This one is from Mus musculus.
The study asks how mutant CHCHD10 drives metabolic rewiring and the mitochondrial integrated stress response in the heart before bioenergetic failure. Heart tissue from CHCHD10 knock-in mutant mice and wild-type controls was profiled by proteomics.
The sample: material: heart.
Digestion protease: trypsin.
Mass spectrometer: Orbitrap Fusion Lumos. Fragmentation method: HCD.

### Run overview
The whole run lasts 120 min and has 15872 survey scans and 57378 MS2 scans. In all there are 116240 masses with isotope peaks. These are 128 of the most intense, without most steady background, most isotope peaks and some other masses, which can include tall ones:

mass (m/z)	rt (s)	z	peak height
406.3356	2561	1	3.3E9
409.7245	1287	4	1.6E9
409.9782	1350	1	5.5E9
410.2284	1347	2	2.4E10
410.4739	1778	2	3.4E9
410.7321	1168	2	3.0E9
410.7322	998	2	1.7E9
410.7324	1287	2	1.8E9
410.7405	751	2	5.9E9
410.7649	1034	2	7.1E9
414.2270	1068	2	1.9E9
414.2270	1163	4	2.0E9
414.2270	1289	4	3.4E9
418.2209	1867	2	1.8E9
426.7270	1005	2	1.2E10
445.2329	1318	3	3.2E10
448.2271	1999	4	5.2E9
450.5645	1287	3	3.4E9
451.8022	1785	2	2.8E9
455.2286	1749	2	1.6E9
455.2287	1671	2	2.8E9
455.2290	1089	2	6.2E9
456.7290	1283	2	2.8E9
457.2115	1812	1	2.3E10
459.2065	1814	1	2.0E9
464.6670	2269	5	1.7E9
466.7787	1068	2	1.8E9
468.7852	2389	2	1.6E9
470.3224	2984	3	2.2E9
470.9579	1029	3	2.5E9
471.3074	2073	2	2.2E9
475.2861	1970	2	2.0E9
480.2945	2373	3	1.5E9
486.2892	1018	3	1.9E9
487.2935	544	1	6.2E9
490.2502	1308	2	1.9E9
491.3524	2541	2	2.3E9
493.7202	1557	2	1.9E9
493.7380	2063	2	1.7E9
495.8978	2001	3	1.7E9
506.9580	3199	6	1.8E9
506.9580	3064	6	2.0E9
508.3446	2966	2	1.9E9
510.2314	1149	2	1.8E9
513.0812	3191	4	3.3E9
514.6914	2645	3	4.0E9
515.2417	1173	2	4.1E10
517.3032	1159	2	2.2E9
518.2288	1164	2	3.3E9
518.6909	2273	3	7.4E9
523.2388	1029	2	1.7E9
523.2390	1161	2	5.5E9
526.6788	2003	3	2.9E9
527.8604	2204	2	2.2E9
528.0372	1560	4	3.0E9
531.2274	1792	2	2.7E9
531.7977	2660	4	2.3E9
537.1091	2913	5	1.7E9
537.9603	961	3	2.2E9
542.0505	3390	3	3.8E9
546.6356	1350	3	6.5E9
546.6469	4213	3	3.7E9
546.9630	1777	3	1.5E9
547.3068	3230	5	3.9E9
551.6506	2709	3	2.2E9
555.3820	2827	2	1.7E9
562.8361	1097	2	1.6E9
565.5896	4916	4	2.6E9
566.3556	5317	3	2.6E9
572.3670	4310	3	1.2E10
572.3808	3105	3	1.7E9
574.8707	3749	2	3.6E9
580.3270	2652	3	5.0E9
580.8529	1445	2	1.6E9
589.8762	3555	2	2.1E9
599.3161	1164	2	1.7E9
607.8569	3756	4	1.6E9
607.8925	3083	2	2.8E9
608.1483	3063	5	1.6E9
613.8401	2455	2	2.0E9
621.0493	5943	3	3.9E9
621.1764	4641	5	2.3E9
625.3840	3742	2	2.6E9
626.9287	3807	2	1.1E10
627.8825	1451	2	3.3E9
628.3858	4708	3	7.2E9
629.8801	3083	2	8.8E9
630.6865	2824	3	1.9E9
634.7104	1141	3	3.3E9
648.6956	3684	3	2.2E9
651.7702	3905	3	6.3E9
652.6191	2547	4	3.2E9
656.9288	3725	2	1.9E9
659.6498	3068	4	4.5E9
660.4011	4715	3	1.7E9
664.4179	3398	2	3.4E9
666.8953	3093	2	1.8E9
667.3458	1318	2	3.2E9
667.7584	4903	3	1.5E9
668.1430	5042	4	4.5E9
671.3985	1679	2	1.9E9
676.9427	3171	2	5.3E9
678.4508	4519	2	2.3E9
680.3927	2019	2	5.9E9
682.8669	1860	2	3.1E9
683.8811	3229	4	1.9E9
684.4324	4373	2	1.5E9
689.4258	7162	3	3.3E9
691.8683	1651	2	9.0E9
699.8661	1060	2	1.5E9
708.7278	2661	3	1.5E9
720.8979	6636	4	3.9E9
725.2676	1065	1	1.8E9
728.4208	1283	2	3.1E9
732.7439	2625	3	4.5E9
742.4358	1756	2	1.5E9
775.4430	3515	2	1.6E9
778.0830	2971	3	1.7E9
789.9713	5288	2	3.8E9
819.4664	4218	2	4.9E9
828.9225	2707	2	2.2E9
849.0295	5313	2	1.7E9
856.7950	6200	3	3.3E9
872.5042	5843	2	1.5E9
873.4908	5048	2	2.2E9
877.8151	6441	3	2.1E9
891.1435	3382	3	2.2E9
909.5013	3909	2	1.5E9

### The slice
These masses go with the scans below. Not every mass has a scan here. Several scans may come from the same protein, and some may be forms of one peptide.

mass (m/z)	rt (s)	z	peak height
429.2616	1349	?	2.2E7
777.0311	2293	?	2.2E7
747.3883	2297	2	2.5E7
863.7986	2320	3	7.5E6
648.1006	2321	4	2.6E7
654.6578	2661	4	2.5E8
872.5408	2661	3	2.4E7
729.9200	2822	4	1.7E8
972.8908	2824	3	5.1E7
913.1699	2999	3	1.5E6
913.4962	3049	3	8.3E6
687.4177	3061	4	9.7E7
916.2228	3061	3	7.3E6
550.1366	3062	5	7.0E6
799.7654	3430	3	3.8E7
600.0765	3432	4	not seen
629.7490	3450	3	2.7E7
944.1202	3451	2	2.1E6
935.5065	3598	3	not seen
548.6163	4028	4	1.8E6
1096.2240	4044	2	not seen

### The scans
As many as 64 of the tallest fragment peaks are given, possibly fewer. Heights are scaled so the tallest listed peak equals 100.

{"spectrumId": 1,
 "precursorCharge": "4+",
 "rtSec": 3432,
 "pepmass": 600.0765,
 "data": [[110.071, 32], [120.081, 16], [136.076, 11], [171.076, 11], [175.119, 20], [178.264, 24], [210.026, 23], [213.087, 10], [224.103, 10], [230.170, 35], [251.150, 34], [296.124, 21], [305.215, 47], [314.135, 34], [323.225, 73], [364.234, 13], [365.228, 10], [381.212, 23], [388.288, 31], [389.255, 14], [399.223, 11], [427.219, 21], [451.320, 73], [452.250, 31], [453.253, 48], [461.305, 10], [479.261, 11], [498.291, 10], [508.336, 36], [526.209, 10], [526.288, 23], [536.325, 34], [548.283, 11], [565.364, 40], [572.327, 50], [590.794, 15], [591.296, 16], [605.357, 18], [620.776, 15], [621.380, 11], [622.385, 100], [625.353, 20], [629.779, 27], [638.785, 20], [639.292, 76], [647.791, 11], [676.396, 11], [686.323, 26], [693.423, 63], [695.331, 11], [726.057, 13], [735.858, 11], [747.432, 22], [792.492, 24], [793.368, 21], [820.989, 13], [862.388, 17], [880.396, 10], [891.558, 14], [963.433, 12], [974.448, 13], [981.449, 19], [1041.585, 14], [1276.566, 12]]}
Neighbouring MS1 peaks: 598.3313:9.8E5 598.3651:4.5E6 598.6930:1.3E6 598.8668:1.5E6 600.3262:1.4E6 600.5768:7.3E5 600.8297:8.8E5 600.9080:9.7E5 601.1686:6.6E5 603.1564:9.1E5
Top hit: IHLDC[Carbamidomethyl]PGSTPDTIVVVAGNK[TMTpro]
Conf.: almost certain
Close rivals: -
Labelled peaks:
451.320 → y1
565.364 → y2
622.385 → y3
693.423 → y4
792.492 → y5
891.558 → y6
251.150 → b2
364.234 → b3
479.261 → b4
639.292 → b5
793.368 → b7
880.396 → b8
981.449 → b9
647.791 → b12²⁺
605.357 → y3-NH3
676.396 → y4-NH3
862.388 → b8-H2O
963.433 → b9-H2O
1276.566 → b12-H2O
638.785 → b12-H2O²⁺
695.331 → b13-H2O²⁺
213.087 → int(PD)
296.124 → int(TPD-H2O)
314.135 → int(TPD)
427.219 → int(PDTI)
526.209 → int(HLDC[Carbamidomethyl])
526.288 → int(PDTIV)
625.353 → int(PDTIVV)
110.071 → immonium H
305.215 → tag ion

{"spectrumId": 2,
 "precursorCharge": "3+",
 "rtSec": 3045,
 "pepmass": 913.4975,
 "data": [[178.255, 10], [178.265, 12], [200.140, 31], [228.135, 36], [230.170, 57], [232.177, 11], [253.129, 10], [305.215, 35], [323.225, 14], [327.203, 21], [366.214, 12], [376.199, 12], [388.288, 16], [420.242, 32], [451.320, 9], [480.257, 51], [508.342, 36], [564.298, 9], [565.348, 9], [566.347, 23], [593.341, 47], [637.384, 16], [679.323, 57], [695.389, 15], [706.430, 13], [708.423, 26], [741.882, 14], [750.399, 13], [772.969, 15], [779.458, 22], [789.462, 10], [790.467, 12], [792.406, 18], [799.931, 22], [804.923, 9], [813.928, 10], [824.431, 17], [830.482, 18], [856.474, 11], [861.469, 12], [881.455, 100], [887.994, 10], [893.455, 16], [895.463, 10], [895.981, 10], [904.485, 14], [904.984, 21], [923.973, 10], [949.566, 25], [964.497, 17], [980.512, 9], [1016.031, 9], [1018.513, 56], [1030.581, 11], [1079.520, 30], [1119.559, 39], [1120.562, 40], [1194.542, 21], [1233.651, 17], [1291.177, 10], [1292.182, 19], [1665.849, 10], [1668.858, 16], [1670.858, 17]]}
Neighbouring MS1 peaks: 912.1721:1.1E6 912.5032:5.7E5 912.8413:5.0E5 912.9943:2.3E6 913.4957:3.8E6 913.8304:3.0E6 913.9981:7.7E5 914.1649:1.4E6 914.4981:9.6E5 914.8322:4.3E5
Top hit: [TMTpro]-DGSDITAN[Deamidated]DK[TMTpro]YGLAAEGK[TMTpro]
Conf.: almost certain
Close rivals: -
Labelled peaks:
451.320 → y1
508.342 → y2
637.384 → y3
708.423 → y4
779.458 → y5
949.566 → y7
772.969 → y9²⁺
830.482 → y10²⁺
887.994 → y11²⁺
1030.581 → y14²⁺
420.242 → b1
564.298 → b3
679.323 → b4
792.406 → b5
893.455 → b6
964.497 → b7
1079.520 → b8
1194.542 → b9
813.928 → b10²⁺
895.463 → b11²⁺
923.973 → b12²⁺
980.512 → b13²⁺
1016.031 → b14²⁺
804.923 → b10-H2O²⁺
305.215 → tag ion

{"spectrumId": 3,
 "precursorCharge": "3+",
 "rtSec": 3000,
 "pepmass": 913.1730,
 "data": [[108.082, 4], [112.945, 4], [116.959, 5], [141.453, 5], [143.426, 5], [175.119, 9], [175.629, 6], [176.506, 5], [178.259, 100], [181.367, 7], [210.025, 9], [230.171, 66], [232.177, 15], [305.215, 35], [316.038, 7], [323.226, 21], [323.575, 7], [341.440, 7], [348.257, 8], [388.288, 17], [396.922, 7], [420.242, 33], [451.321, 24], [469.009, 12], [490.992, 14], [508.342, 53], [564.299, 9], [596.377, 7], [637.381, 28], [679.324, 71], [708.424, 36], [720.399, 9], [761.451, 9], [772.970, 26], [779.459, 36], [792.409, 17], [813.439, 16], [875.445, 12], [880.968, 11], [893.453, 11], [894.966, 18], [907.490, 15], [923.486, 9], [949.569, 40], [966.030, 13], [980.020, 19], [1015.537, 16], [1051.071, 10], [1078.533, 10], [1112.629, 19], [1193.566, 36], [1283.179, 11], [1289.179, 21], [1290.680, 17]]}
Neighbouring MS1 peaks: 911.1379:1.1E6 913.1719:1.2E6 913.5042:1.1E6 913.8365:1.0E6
Against scan 2, this peptide measures about 0.97 Da lighter. The peaks in common include scan 2's b6, y1, y2, y3, y4, y5, y7 and y9²⁺. Shifted by that mass, divided by the ion's charge: that scan's b8 to 1078.533, b9 to 1193.566, b10²⁺ to 813.439, b11²⁺ to 894.966, b12²⁺ to 923.486.
Top hit: [TMTpro]-DGSDITANDK[TMTpro]YGLAAEGK[TMTpro]
Conf.: highly likely
Close rivals: -
Labelled peaks:
451.321 → y1
508.342 → y2
637.381 → y3
708.424 → y4
779.459 → y5
949.569 → y7
1112.629 → y8
772.970 → y9²⁺
420.242 → b1
564.299 → b3
679.324 → b4
792.409 → b5
893.453 → b6
1078.533 → b8
1193.566 → b9
813.439 → b10²⁺
894.966 → b11²⁺
923.486 → b12²⁺
980.020 → b13²⁺
1015.537 → b14²⁺
1051.071 → b15²⁺
761.451 → y5-H2O
875.445 → b6-H2O
907.490 → prec-NH3³⁺
596.377 → int(K[TMTpro]Y)
305.215 → tag ion

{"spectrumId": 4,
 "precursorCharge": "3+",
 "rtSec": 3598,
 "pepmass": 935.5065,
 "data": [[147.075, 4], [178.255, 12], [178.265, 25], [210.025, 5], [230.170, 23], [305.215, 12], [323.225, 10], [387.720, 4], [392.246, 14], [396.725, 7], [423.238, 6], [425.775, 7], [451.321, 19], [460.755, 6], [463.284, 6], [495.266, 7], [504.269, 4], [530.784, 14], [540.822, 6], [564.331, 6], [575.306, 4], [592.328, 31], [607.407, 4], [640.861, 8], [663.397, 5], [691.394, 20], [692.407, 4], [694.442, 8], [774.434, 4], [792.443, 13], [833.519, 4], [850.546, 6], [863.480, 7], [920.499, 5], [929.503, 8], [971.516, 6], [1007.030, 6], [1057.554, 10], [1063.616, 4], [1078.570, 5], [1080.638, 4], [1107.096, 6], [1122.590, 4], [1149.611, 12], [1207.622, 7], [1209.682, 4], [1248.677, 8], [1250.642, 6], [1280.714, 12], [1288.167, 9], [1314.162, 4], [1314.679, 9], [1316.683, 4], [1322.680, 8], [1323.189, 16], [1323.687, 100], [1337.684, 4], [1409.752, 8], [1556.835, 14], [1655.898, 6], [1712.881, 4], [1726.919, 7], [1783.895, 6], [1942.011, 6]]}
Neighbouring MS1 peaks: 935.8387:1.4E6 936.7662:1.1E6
Top hit: [TMTpro]-SAEVTAGSAAVFEAETERSGVK[TMTpro]
Conf.: almost certain
Close rivals: -
Labelled peaks:
451.321 → y1
607.407 → y3
694.442 → y4
850.546 → y5
425.775 → y5²⁺
1080.638 → y7
540.822 → y7²⁺
1209.682 → y8
1280.714 → y9
640.861 → y9²⁺
1409.752 → y10
1556.835 → y11
1655.898 → y12
1726.919 → y13
1942.011 → y16
971.516 → y16²⁺
1007.030 → y17²⁺
1057.554 → y18²⁺
1107.096 → y19²⁺
392.246 → b1
463.284 → b2
592.328 → b3
691.394 → b4
792.443 → b5
863.480 → b6
920.499 → b7
1078.570 → b9
1149.611 → b10
1248.677 → b11
833.519 → y5-NH3
1063.616 → y7-NH3
774.434 → b5-H2O
564.331 → a3
663.397 → a4
929.503 → prec-H2O³⁺
305.215 → tag ion

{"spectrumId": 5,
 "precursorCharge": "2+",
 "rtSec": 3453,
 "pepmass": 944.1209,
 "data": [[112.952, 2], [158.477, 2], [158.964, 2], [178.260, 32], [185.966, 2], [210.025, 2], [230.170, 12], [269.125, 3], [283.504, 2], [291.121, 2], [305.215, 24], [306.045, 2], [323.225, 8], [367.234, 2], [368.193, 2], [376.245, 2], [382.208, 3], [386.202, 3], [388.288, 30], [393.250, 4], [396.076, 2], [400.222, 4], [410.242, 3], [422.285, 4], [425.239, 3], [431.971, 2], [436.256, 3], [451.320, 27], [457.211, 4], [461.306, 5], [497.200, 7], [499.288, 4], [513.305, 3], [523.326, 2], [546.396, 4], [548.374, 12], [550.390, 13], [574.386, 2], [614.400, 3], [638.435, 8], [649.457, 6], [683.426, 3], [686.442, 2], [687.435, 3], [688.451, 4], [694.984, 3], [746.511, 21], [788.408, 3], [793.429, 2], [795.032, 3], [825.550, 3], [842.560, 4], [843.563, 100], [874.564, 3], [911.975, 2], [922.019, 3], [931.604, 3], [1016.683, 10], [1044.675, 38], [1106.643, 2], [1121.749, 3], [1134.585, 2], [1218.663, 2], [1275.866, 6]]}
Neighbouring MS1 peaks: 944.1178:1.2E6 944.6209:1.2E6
Top hit: VAGASLLK[TMTpro]PPVVK[TMTpro]
Conf.: almost certain
Close rivals: -
Labelled peaks:
451.320 → y1
550.390 → y2
649.457 → y3
746.511 → y4
843.563 → y5
1275.866 → y6
638.435 → y6²⁺
694.984 → y7²⁺
795.032 → y9²⁺
386.202 → b5
499.288 → b6
1044.675 → b8
368.193 → b5-H2O
1016.683 → a8
393.250 → int(PPVV)
546.396 → int(LK[TMTpro])
305.215 → tag ion

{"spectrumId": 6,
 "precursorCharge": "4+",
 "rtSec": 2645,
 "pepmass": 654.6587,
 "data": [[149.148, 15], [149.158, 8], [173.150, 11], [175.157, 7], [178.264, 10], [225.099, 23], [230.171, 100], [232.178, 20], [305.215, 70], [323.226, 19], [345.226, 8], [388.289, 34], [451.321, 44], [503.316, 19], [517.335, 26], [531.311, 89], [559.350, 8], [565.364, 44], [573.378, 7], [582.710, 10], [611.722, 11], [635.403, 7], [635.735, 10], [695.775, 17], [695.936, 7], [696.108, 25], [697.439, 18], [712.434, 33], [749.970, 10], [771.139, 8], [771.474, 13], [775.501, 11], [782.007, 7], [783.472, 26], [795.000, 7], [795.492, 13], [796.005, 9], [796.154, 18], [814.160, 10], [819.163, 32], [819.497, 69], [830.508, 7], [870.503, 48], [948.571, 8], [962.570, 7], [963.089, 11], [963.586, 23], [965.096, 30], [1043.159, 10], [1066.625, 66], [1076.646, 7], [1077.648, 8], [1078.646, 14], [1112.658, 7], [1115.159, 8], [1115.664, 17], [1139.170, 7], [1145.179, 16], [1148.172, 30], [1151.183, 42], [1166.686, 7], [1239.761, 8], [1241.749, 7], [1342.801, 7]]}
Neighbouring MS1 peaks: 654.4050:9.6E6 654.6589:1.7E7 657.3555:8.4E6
Top hit: [TMTpro]-PEPGK[TMTpro]K[TMTpro]PVSAFNK[TMTpro]
Conf.: almost certain
Close rivals: -
Labelled peaks:
451.321 → y1
565.364 → y2
712.434 → y3
783.472 → y4
870.503 → y5
1066.625 → y7
749.970 → y8²⁺
1043.159 → y11²⁺
695.775 → y11³⁺
531.311 → b2
559.350 → b5²⁺
775.501 → b6²⁺
517.335 → b6³⁺
582.710 → b8³⁺
611.722 → b9³⁺
635.403 → b10³⁺
503.316 → a2
305.215 → tag ion
635.735 → b10³⁺+i
696.108 → y11³⁺+i

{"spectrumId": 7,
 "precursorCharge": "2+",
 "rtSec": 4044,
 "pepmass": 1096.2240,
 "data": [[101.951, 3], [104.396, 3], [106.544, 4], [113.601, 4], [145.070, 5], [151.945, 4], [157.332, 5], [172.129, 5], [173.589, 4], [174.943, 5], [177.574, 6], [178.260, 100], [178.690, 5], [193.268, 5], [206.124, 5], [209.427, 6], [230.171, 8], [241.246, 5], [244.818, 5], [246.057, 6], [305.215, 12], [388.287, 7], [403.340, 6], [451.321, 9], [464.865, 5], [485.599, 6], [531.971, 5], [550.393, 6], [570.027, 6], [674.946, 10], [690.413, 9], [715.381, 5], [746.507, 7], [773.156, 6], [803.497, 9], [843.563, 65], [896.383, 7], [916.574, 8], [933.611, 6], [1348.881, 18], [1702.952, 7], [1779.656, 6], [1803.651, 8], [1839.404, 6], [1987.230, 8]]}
Relative to scan 5, the neutral mass is about 304.21 Da heavier. Shared peaks include that scan's y1, y2, y4 and y5. Shifted by that mass: scan 5's b5 to 690.413, b6 to 803.497, b8 to 1348.881.
Top hit: [TMTpro]-VAGASLLK[TMTpro]PPVVK[TMTpro]
Conf.: almost certain
Close rivals: -
Labelled peaks:
451.321 → y1
550.393 → y2
746.507 → y4
843.563 → y5
690.413 → b5
803.497 → b6
916.574 → b7
1348.881 → b8
674.946 → b8²⁺
305.215 → tag ion

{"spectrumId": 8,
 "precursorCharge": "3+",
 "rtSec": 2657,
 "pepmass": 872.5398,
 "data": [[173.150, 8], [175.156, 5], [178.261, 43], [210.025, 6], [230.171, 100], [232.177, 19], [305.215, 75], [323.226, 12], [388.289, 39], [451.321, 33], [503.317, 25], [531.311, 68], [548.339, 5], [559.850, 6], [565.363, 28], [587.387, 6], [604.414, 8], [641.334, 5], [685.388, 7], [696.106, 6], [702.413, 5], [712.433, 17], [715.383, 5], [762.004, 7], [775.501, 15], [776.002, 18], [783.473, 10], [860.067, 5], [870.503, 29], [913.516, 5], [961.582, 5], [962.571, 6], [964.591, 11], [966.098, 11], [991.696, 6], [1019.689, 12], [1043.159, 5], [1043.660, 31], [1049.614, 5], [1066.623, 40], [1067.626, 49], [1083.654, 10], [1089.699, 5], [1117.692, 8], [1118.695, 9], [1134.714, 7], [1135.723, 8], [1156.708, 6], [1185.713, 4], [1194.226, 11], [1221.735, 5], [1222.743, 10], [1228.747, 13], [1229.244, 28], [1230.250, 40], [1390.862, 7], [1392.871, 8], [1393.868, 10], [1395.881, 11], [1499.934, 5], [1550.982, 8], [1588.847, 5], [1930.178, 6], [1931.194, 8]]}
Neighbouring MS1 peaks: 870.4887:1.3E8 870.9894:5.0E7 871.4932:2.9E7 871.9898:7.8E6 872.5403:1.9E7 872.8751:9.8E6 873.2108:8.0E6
Same neutral mass as scan 6, in a different charge state and at about the same time. Shared peaks include that scan's b6²⁺, y1, y2, y3, y4, y5, y7 and y11²⁺.
Top hit: [TMTpro]-PEPGK[TMTpro]K[TMTpro]PVSAFNK[TMTpro]
Conf.: almost certain
Close rivals: -
Labelled peaks:
451.321 → y1
565.363 → y2
712.433 → y3
783.473 → y4
870.503 → y5
1066.623 → y7
1043.159 → y11²⁺
531.311 → b2
685.388 → b4
1117.692 → b5
775.501 → b6²⁺
548.339 → y2-NH3
1049.614 → y7-NH3
503.317 → a2
1089.699 → a5
587.387 → int(PGK[TMTpro])
1019.689 → int(PGK[TMTpro]K[TMTpro])
305.215 → tag ion
776.002 → b6²⁺+i
1067.626 → y7+i
1118.695 → b5+i

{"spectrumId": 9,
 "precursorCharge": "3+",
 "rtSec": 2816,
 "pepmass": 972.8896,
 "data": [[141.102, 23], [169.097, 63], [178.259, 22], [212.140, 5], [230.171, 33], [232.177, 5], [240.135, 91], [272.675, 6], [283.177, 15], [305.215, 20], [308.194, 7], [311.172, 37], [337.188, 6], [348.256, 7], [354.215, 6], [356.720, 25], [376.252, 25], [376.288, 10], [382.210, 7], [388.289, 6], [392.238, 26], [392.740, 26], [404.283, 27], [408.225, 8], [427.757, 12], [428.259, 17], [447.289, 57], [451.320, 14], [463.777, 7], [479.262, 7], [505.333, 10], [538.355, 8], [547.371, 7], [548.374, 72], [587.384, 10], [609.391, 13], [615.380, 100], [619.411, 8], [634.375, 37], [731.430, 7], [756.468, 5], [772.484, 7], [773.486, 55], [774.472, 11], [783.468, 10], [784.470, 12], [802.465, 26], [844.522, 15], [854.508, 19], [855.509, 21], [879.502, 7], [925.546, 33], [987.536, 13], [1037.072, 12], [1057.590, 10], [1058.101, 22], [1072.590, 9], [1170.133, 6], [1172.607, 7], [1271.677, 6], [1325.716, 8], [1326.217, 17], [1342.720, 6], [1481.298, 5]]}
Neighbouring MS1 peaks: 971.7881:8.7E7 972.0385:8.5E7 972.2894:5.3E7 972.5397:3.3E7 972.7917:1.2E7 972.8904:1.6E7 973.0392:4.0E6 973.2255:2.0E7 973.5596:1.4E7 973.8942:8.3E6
Top hit: [TMTpro]-VTEPAPPEK[TMTpro]AESEVAPGAPK[TMTpro]
Conf.: almost certain
Close rivals: -
Labelled peaks:
451.320 → y1
548.374 → y2
619.411 → y3
773.486 → y5
844.522 → y6
1058.101 → y15²⁺
404.283 → b1
505.333 → b2
634.375 → b3
731.430 → b4
802.465 → b5
879.502 → b11²⁺
987.536 → b13²⁺
1037.072 → b14²⁺
1072.590 → b15²⁺
1271.677 → y10-NH3
1342.720 → y11-NH3
376.288 → a1
774.472 → a5
305.215 → tag ion

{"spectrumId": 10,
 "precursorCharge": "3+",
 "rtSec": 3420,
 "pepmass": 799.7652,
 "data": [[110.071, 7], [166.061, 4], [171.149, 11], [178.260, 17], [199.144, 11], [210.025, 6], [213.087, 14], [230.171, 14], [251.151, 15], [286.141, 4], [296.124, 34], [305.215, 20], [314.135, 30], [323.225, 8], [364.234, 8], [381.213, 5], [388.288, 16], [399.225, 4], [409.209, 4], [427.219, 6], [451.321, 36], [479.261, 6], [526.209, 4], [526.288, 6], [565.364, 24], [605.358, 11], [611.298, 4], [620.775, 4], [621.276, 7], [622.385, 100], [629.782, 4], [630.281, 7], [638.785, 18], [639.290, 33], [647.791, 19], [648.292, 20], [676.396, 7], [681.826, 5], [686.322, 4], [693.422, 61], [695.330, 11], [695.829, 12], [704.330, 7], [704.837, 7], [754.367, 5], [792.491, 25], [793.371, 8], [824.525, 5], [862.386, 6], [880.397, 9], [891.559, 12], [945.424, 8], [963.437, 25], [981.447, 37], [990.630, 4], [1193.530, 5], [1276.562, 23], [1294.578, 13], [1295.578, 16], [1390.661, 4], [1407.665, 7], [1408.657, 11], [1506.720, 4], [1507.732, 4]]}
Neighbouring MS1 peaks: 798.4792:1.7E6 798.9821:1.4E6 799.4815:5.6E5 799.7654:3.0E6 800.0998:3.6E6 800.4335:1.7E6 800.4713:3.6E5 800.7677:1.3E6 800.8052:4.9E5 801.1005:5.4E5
Same neutral mass as scan 1, at another charge and at about the same time. Recurring here: scan 1's b9, b12²⁺, y1, y2, y3, y4, y5 and y6.
Top hit: IHLDC[Carbamidomethyl]PGSTPDTIVVVAGNK[TMTpro]
Conf.: almost certain
Close rivals: -
Labelled peaks:
451.321 → y1
565.364 → y2
622.385 → y3
693.422 → y4
792.491 → y5
891.559 → y6
990.630 → y7
251.151 → b2
364.234 → b3
479.261 → b4
639.290 → b5
793.371 → b7
880.397 → b8
981.447 → b9
1193.530 → b11
1294.578 → b12
647.791 → b12²⁺
1407.665 → b13
704.330 → b13²⁺
1506.720 → b14
605.358 → y3-NH3
676.396 → y4-NH3
621.276 → b5-H2O
862.386 → b8-H2O
963.437 → b9-H2O
1276.562 → b12-H2O
638.785 → b12-H2O²⁺
695.330 → b13-H2O²⁺
611.298 → a5
171.149 → int(VV-CO)
199.144 → int(VV)
213.087 → int(PD)
286.141 → int(STP)
296.124 → int(TPD-H2O)
314.135 → int(TPD)
427.219 → int(PDTI)
526.209 → int(HLDC[Carbamidomethyl])
526.288 → int(PDTIV)
110.071 → immonium H
305.215 → tag ion
648.292 → b12²⁺+i
695.829 → b13-H2O²⁺+i
704.837 → b13²⁺+i
1295.578 → b12+i
1408.657 → b13+i
1507.732 → b14+i

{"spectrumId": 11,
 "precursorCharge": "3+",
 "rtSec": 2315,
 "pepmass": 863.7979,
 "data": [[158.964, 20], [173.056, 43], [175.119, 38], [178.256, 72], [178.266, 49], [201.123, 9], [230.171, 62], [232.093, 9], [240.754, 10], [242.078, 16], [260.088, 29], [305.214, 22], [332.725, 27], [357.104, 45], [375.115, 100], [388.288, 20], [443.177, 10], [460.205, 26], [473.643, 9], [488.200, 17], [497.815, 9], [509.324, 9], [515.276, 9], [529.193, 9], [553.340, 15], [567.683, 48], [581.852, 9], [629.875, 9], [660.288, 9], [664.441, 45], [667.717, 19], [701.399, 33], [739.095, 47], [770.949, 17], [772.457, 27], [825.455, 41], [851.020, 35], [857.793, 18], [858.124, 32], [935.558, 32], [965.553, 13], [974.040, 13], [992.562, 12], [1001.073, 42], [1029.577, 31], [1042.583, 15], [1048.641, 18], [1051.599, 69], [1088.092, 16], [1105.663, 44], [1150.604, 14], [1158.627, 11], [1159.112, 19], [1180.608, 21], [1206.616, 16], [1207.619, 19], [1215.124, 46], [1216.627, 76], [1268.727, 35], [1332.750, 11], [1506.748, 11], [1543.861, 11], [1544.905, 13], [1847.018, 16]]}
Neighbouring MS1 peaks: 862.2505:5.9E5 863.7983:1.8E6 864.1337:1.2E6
Top hit: DGSDITANDK[TMTpro]YGLAAEGK[TMTpro]R
Conf.: almost certain
Close rivals: -
Labelled peaks:
175.119 → y1
664.441 → y3
332.725 → y3²⁺
935.558 → y6
1048.641 → y7
1105.663 → y8
553.340 → y8²⁺
1268.727 → y9
851.020 → y10²⁺
965.553 → y12²⁺
1001.073 → y13²⁺
1051.599 → y14²⁺
825.455 → y18³⁺
173.056 → b2
260.088 → b3
375.115 → b4
488.200 → b5
660.288 → b7
992.562 → y13-NH3²⁺
1042.583 → y14-H2O²⁺
242.078 → b3-H2O
357.104 → b4-H2O
232.093 → a3
460.205 → a5
857.793 → prec-H2O³⁺
858.124 → prec-NH3³⁺
305.214 → tag ion

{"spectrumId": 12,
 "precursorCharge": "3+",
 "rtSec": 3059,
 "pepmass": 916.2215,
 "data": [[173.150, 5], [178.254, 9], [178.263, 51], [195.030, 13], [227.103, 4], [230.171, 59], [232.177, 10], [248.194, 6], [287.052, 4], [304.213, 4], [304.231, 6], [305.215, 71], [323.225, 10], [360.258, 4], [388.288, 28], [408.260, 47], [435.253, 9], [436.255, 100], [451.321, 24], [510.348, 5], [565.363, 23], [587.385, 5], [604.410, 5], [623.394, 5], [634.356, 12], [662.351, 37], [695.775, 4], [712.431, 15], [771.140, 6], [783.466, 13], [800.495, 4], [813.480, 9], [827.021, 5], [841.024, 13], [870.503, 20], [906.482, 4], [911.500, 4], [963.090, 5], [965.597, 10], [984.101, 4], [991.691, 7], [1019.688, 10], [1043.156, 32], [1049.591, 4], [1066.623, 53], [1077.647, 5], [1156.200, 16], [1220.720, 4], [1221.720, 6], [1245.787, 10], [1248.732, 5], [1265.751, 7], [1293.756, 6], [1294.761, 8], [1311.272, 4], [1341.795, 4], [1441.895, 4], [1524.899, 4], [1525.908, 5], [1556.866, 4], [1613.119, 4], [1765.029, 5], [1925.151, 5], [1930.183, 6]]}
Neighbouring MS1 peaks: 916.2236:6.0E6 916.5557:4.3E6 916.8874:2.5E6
Compared with scan 6, this peptide measures about 131.04 Da heavier. The peaks in common include scan 6's y1, y2, y3, y4, y5, y7, y11²⁺ and y11³⁺. Shifted by that mass, divided by the ion's charge: that scan's b2 to 662.351 (b3 here), b6²⁺ to 841.024 (b7²⁺ here).
Top hit: [TMTpro]-MPEPGK[TMTpro]K[TMTpro]PVSAFNK[TMTpro]
Conf.: almost certain
Close rivals: -
Labelled peaks:
451.321 → y1
565.363 → y2
712.431 → y3
783.466 → y4
870.503 → y5
1066.623 → y7
1043.156 → y11²⁺
695.775 → y11³⁺
1156.200 → y13²⁺
771.140 → y13³⁺
436.255 → b1
662.351 → b3
1248.732 → b6
841.024 → b7²⁺
1049.591 → y7-NH3
408.260 → a1
634.356 → a3
227.103 → int(PE)
587.385 → int(PGK[TMTpro])
813.480 → int(PEPGK[TMTpro])
1019.688 → int(PGK[TMTpro]K[TMTpro])
1245.787 → int(PEPGK[TMTpro]K[TMTpro])
305.215 → tag ion

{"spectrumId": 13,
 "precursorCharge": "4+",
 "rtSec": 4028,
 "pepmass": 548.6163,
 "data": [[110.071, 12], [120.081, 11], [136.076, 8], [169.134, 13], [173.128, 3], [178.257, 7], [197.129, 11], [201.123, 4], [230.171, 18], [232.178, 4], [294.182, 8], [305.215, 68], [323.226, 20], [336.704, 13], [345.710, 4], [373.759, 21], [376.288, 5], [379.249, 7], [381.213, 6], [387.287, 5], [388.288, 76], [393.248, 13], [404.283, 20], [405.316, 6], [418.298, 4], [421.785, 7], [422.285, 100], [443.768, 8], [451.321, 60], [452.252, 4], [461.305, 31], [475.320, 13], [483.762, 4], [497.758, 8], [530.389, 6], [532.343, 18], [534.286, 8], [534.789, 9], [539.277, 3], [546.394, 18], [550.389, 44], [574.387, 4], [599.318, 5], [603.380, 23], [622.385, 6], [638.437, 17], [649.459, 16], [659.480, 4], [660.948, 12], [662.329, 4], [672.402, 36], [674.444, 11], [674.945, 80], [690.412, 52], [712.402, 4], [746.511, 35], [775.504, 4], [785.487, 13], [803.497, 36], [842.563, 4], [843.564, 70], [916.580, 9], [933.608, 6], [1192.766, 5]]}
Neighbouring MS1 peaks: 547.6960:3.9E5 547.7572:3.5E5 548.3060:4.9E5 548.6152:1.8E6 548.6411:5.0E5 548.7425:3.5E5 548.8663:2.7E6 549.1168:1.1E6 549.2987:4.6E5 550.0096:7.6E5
Same neutral mass as scan 7, in a different charge state and at about the same time. Recurring here: scan 7's b5, b6, b7, b8²⁺, y1, y2, y4 and y5.
Top hit: [TMTpro]-VAGASLLK[TMTpro]PPVVK[TMTpro]
Conf.: almost certain
Close rivals: -
Labelled peaks:
451.321 → y1
550.389 → y2
649.459 → y3
746.511 → y4
373.759 → y4²⁺
843.564 → y5
422.285 → y5²⁺
638.437 → y6²⁺
404.283 → b1
475.320 → b2
532.343 → b3
603.380 → b4
690.412 → b5
803.497 → b6
916.580 → b7
674.945 → b8²⁺
672.402 → b5-H2O
785.487 → b6-H2O
376.288 → a1
775.504 → a6
169.134 → int(PV-CO)
173.128 → int(SL-CO)
197.129 → int(PV)
201.123 → int(SL)
294.182 → int(PPV)
393.248 → int(PPVV)
546.394 → int(LK[TMTpro])
659.480 → int(LLK[TMTpro])
305.215 → tag ion

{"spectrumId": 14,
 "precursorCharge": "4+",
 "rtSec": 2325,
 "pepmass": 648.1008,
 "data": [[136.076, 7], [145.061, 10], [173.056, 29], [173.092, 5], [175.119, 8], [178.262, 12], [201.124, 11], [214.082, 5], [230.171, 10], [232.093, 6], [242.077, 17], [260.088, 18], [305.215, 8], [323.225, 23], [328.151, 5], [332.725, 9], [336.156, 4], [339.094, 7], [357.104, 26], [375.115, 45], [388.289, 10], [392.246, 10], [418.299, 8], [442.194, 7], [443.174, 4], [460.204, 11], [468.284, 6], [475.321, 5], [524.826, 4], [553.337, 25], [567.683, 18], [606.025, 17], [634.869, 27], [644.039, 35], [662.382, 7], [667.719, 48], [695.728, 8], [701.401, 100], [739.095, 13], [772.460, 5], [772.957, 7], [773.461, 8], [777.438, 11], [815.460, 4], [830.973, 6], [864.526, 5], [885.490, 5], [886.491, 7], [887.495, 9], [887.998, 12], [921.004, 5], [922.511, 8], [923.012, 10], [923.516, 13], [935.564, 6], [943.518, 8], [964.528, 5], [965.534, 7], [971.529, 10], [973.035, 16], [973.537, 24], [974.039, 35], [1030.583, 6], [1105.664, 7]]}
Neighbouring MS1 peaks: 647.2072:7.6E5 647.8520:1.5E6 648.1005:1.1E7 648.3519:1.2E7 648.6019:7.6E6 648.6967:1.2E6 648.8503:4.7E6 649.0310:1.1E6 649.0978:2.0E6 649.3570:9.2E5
The same neutral mass as scan 11, in a different charge state and at about the same time. Recurring here: that scan's b2, b3, b4, y1, y3²⁺, y6, y8 and y8²⁺.
Top hit: DGSDITANDK[TMTpro]YGLAAEGK[TMTpro]R
Conf.: almost certain
Close rivals: -
Labelled peaks:
175.119 → y1
332.725 → y3²⁺
864.526 → y5
935.564 → y6
468.284 → y6²⁺
524.826 → y7²⁺
1105.664 → y8
553.337 → y8²⁺
634.869 → y9²⁺
567.683 → y10³⁺
606.025 → y11³⁺
644.039 → y12³⁺
667.719 → y13³⁺
701.401 → y14³⁺
739.095 → y15³⁺
777.438 → y16³⁺
173.056 → b2
260.088 → b3
375.115 → b4
242.077 → b3-H2O
357.104 → b4-H2O
145.061 → a2
232.093 → a3
173.092 → int(TA)
662.382 → int(NDK[TMTpro])
136.076 → immonium Y
305.215 → tag ion

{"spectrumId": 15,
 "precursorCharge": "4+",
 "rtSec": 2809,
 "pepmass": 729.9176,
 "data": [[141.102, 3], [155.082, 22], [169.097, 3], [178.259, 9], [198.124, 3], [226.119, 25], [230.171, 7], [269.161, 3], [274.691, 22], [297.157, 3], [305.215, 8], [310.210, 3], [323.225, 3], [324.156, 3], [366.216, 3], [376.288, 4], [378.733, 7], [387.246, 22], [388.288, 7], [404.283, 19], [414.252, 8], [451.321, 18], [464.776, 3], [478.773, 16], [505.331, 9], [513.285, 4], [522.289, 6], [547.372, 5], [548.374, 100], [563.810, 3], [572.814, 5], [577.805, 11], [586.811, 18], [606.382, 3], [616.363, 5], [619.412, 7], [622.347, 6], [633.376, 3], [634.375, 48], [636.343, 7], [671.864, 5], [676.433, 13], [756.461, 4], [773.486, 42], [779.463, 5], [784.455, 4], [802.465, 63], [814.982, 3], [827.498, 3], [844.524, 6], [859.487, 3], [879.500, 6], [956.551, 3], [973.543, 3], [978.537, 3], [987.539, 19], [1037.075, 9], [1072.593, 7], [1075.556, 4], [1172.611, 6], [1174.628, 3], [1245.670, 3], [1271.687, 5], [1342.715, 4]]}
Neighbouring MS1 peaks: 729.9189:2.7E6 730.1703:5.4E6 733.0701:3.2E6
Same neutral mass as scan 9, at another charge and at about the same time. Recurring here: that scan's b13²⁺, b14²⁺, b15²⁺, y1, y2, y3, y5 and y6.
Top hit: [TMTpro]-VTEPAPPEK[TMTpro]AESEVAPGAPK[TMTpro]
Conf.: almost certain
Close rivals: -
Labelled peaks:
451.321 → y1
548.374 → y2
274.691 → y2²⁺
619.412 → y3
310.210 → y3²⁺
676.433 → y4
773.486 → y5
387.246 → y5²⁺
844.524 → y6
404.283 → b1
505.331 → b2
634.375 → b3
802.465 → b5
779.463 → b9²⁺
814.982 → b10²⁺
879.500 → b11²⁺
987.539 → b13²⁺
1037.075 → b14²⁺
1072.593 → b15²⁺
756.461 → y5-NH3
378.733 → y5-NH3²⁺
827.498 → y6-NH3
414.252 → y6-NH3²⁺
1271.687 → y10-NH3
636.343 → y10-NH3²⁺
1342.715 → y11-NH3
671.864 → y11-NH3²⁺
616.363 → b3-H2O
784.455 → b5-H2O
978.537 → b13-H2O²⁺
376.288 → a1
606.382 → a3
141.102 → int(PA-CO)
155.082 → int(PG)
169.097 → int(PA)
226.119 → int(APG)
297.157 → int(APGA)
324.156 → int(PPE)
859.487 → int(PEK[TMTpro]AE)
305.215 → tag ion

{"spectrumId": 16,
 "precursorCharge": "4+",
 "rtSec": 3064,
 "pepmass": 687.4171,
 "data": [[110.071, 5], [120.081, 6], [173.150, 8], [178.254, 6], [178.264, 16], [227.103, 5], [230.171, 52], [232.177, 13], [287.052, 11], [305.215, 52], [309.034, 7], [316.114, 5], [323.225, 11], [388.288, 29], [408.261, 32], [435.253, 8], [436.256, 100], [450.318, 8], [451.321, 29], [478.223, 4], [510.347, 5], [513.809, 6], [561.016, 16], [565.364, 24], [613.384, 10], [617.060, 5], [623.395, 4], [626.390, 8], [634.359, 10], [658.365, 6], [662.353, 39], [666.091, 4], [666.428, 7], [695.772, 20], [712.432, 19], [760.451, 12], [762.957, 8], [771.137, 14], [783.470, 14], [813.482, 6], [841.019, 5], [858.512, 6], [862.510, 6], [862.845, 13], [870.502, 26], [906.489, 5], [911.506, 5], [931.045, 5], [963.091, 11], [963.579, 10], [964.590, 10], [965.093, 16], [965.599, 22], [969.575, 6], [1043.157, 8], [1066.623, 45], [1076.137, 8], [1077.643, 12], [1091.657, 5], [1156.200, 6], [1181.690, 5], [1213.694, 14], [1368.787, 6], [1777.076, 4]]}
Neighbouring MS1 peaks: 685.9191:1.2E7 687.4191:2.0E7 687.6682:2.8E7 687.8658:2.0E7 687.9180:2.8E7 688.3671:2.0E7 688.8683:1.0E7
The same neutral mass as scan 12, in a different charge state and at about the same time. The peaks in common include that scan's y3, y4, y5, y7, y11²⁺, y11³⁺, y13²⁺ and y13³⁺.
Top hit: [TMTpro]-MPEPGK[TMTpro]K[TMTpro]PVSAFNK[TMTpro]
Conf.: almost certain
Close rivals: -
Labelled peaks:
451.321 → y1
565.364 → y2
712.432 → y3
783.470 → y4
870.502 → y5
969.575 → y6
1066.623 → y7
1043.157 → y11²⁺
695.772 → y11³⁺
1156.200 → y13²⁺
771.137 → y13³⁺
436.256 → b1
662.353 → b3
841.019 → b7²⁺
561.016 → b7³⁺
626.390 → b9³⁺
1091.657 → b12²⁺
408.261 → a1
634.359 → a3
227.103 → int(PE)
813.482 → int(PEPGK[TMTpro])
120.081 → immonium F
305.215 → tag ion

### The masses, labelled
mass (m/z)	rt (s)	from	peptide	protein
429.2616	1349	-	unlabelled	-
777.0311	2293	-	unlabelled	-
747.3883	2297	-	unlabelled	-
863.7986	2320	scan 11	DGSDITANDK[TMTpro]YGLAAEGK[TMTpro]R	Mybpc3
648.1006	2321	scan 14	DGSDITANDK[TMTpro]YGLAAEGK[TMTpro]R	Mybpc3
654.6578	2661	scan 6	[TMTpro]-PEPGK[TMTpro]K[TMTpro]PVSAFNK[TMTpro]	Mybpc3
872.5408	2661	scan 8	[TMTpro]-PEPGK[TMTpro]K[TMTpro]PVSAFNK[TMTpro]	Mybpc3
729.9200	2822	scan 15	[TMTpro]-VTEPAPPEK[TMTpro]AESEVAPGAPK[TMTpro]	a variant or close relative of Mybpc3
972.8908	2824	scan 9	[TMTpro]-VTEPAPPEK[TMTpro]AESEVAPGAPK[TMTpro]	a variant or close relative of Mybpc3
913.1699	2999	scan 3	[TMTpro]-DGSDITANDK[TMTpro]YGLAAEGK[TMTpro]	Mybpc3
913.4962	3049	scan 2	[TMTpro]-DGSDITAN[Deamidated]DK[TMTpro]YGLAAEGK[TMTpro]	Mybpc3
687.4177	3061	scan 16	[TMTpro]-MPEPGK[TMTpro]K[TMTpro]PVSAFNK[TMTpro]	Mybpc3
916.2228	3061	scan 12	[TMTpro]-MPEPGK[TMTpro]K[TMTpro]PVSAFNK[TMTpro]	Mybpc3
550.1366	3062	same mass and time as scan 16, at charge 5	[TMTpro]-MPEPGK[TMTpro]K[TMTpro]PVSAFNK[TMTpro]	Mybpc3
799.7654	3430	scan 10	IHLDC[Carbamidomethyl]PGSTPDTIVVVAGNK[TMTpro]	a variant or close relative of Mybpc3
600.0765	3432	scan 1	IHLDC[Carbamidomethyl]PGSTPDTIVVVAGNK[TMTpro]	a variant or close relative of Mybpc3
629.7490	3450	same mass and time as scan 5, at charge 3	VAGASLLK[TMTpro]PPVVK[TMTpro]	Mybpc3
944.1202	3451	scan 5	VAGASLLK[TMTpro]PPVVK[TMTpro]	Mybpc3
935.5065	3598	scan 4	[TMTpro]-SAEVTAGSAAVFEAETERSGVK[TMTpro]	a variant or close relative of Mybpc3
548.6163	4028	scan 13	[TMTpro]-VAGASLLK[TMTpro]PPVVK[TMTpro]	Mybpc3
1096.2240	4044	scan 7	[TMTpro]-VAGASLLK[TMTpro]PPVVK[TMTpro]	Mybpc3

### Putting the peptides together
- Scans 1, 2, 3, 4, 5, 6, 7, 8, 9, 10, 11, 12, 13, 14, 15 and 16: 8 peptides of Myosin-binding protein C, cardiac-type (Mybpc3, O70468) or of its close relatives.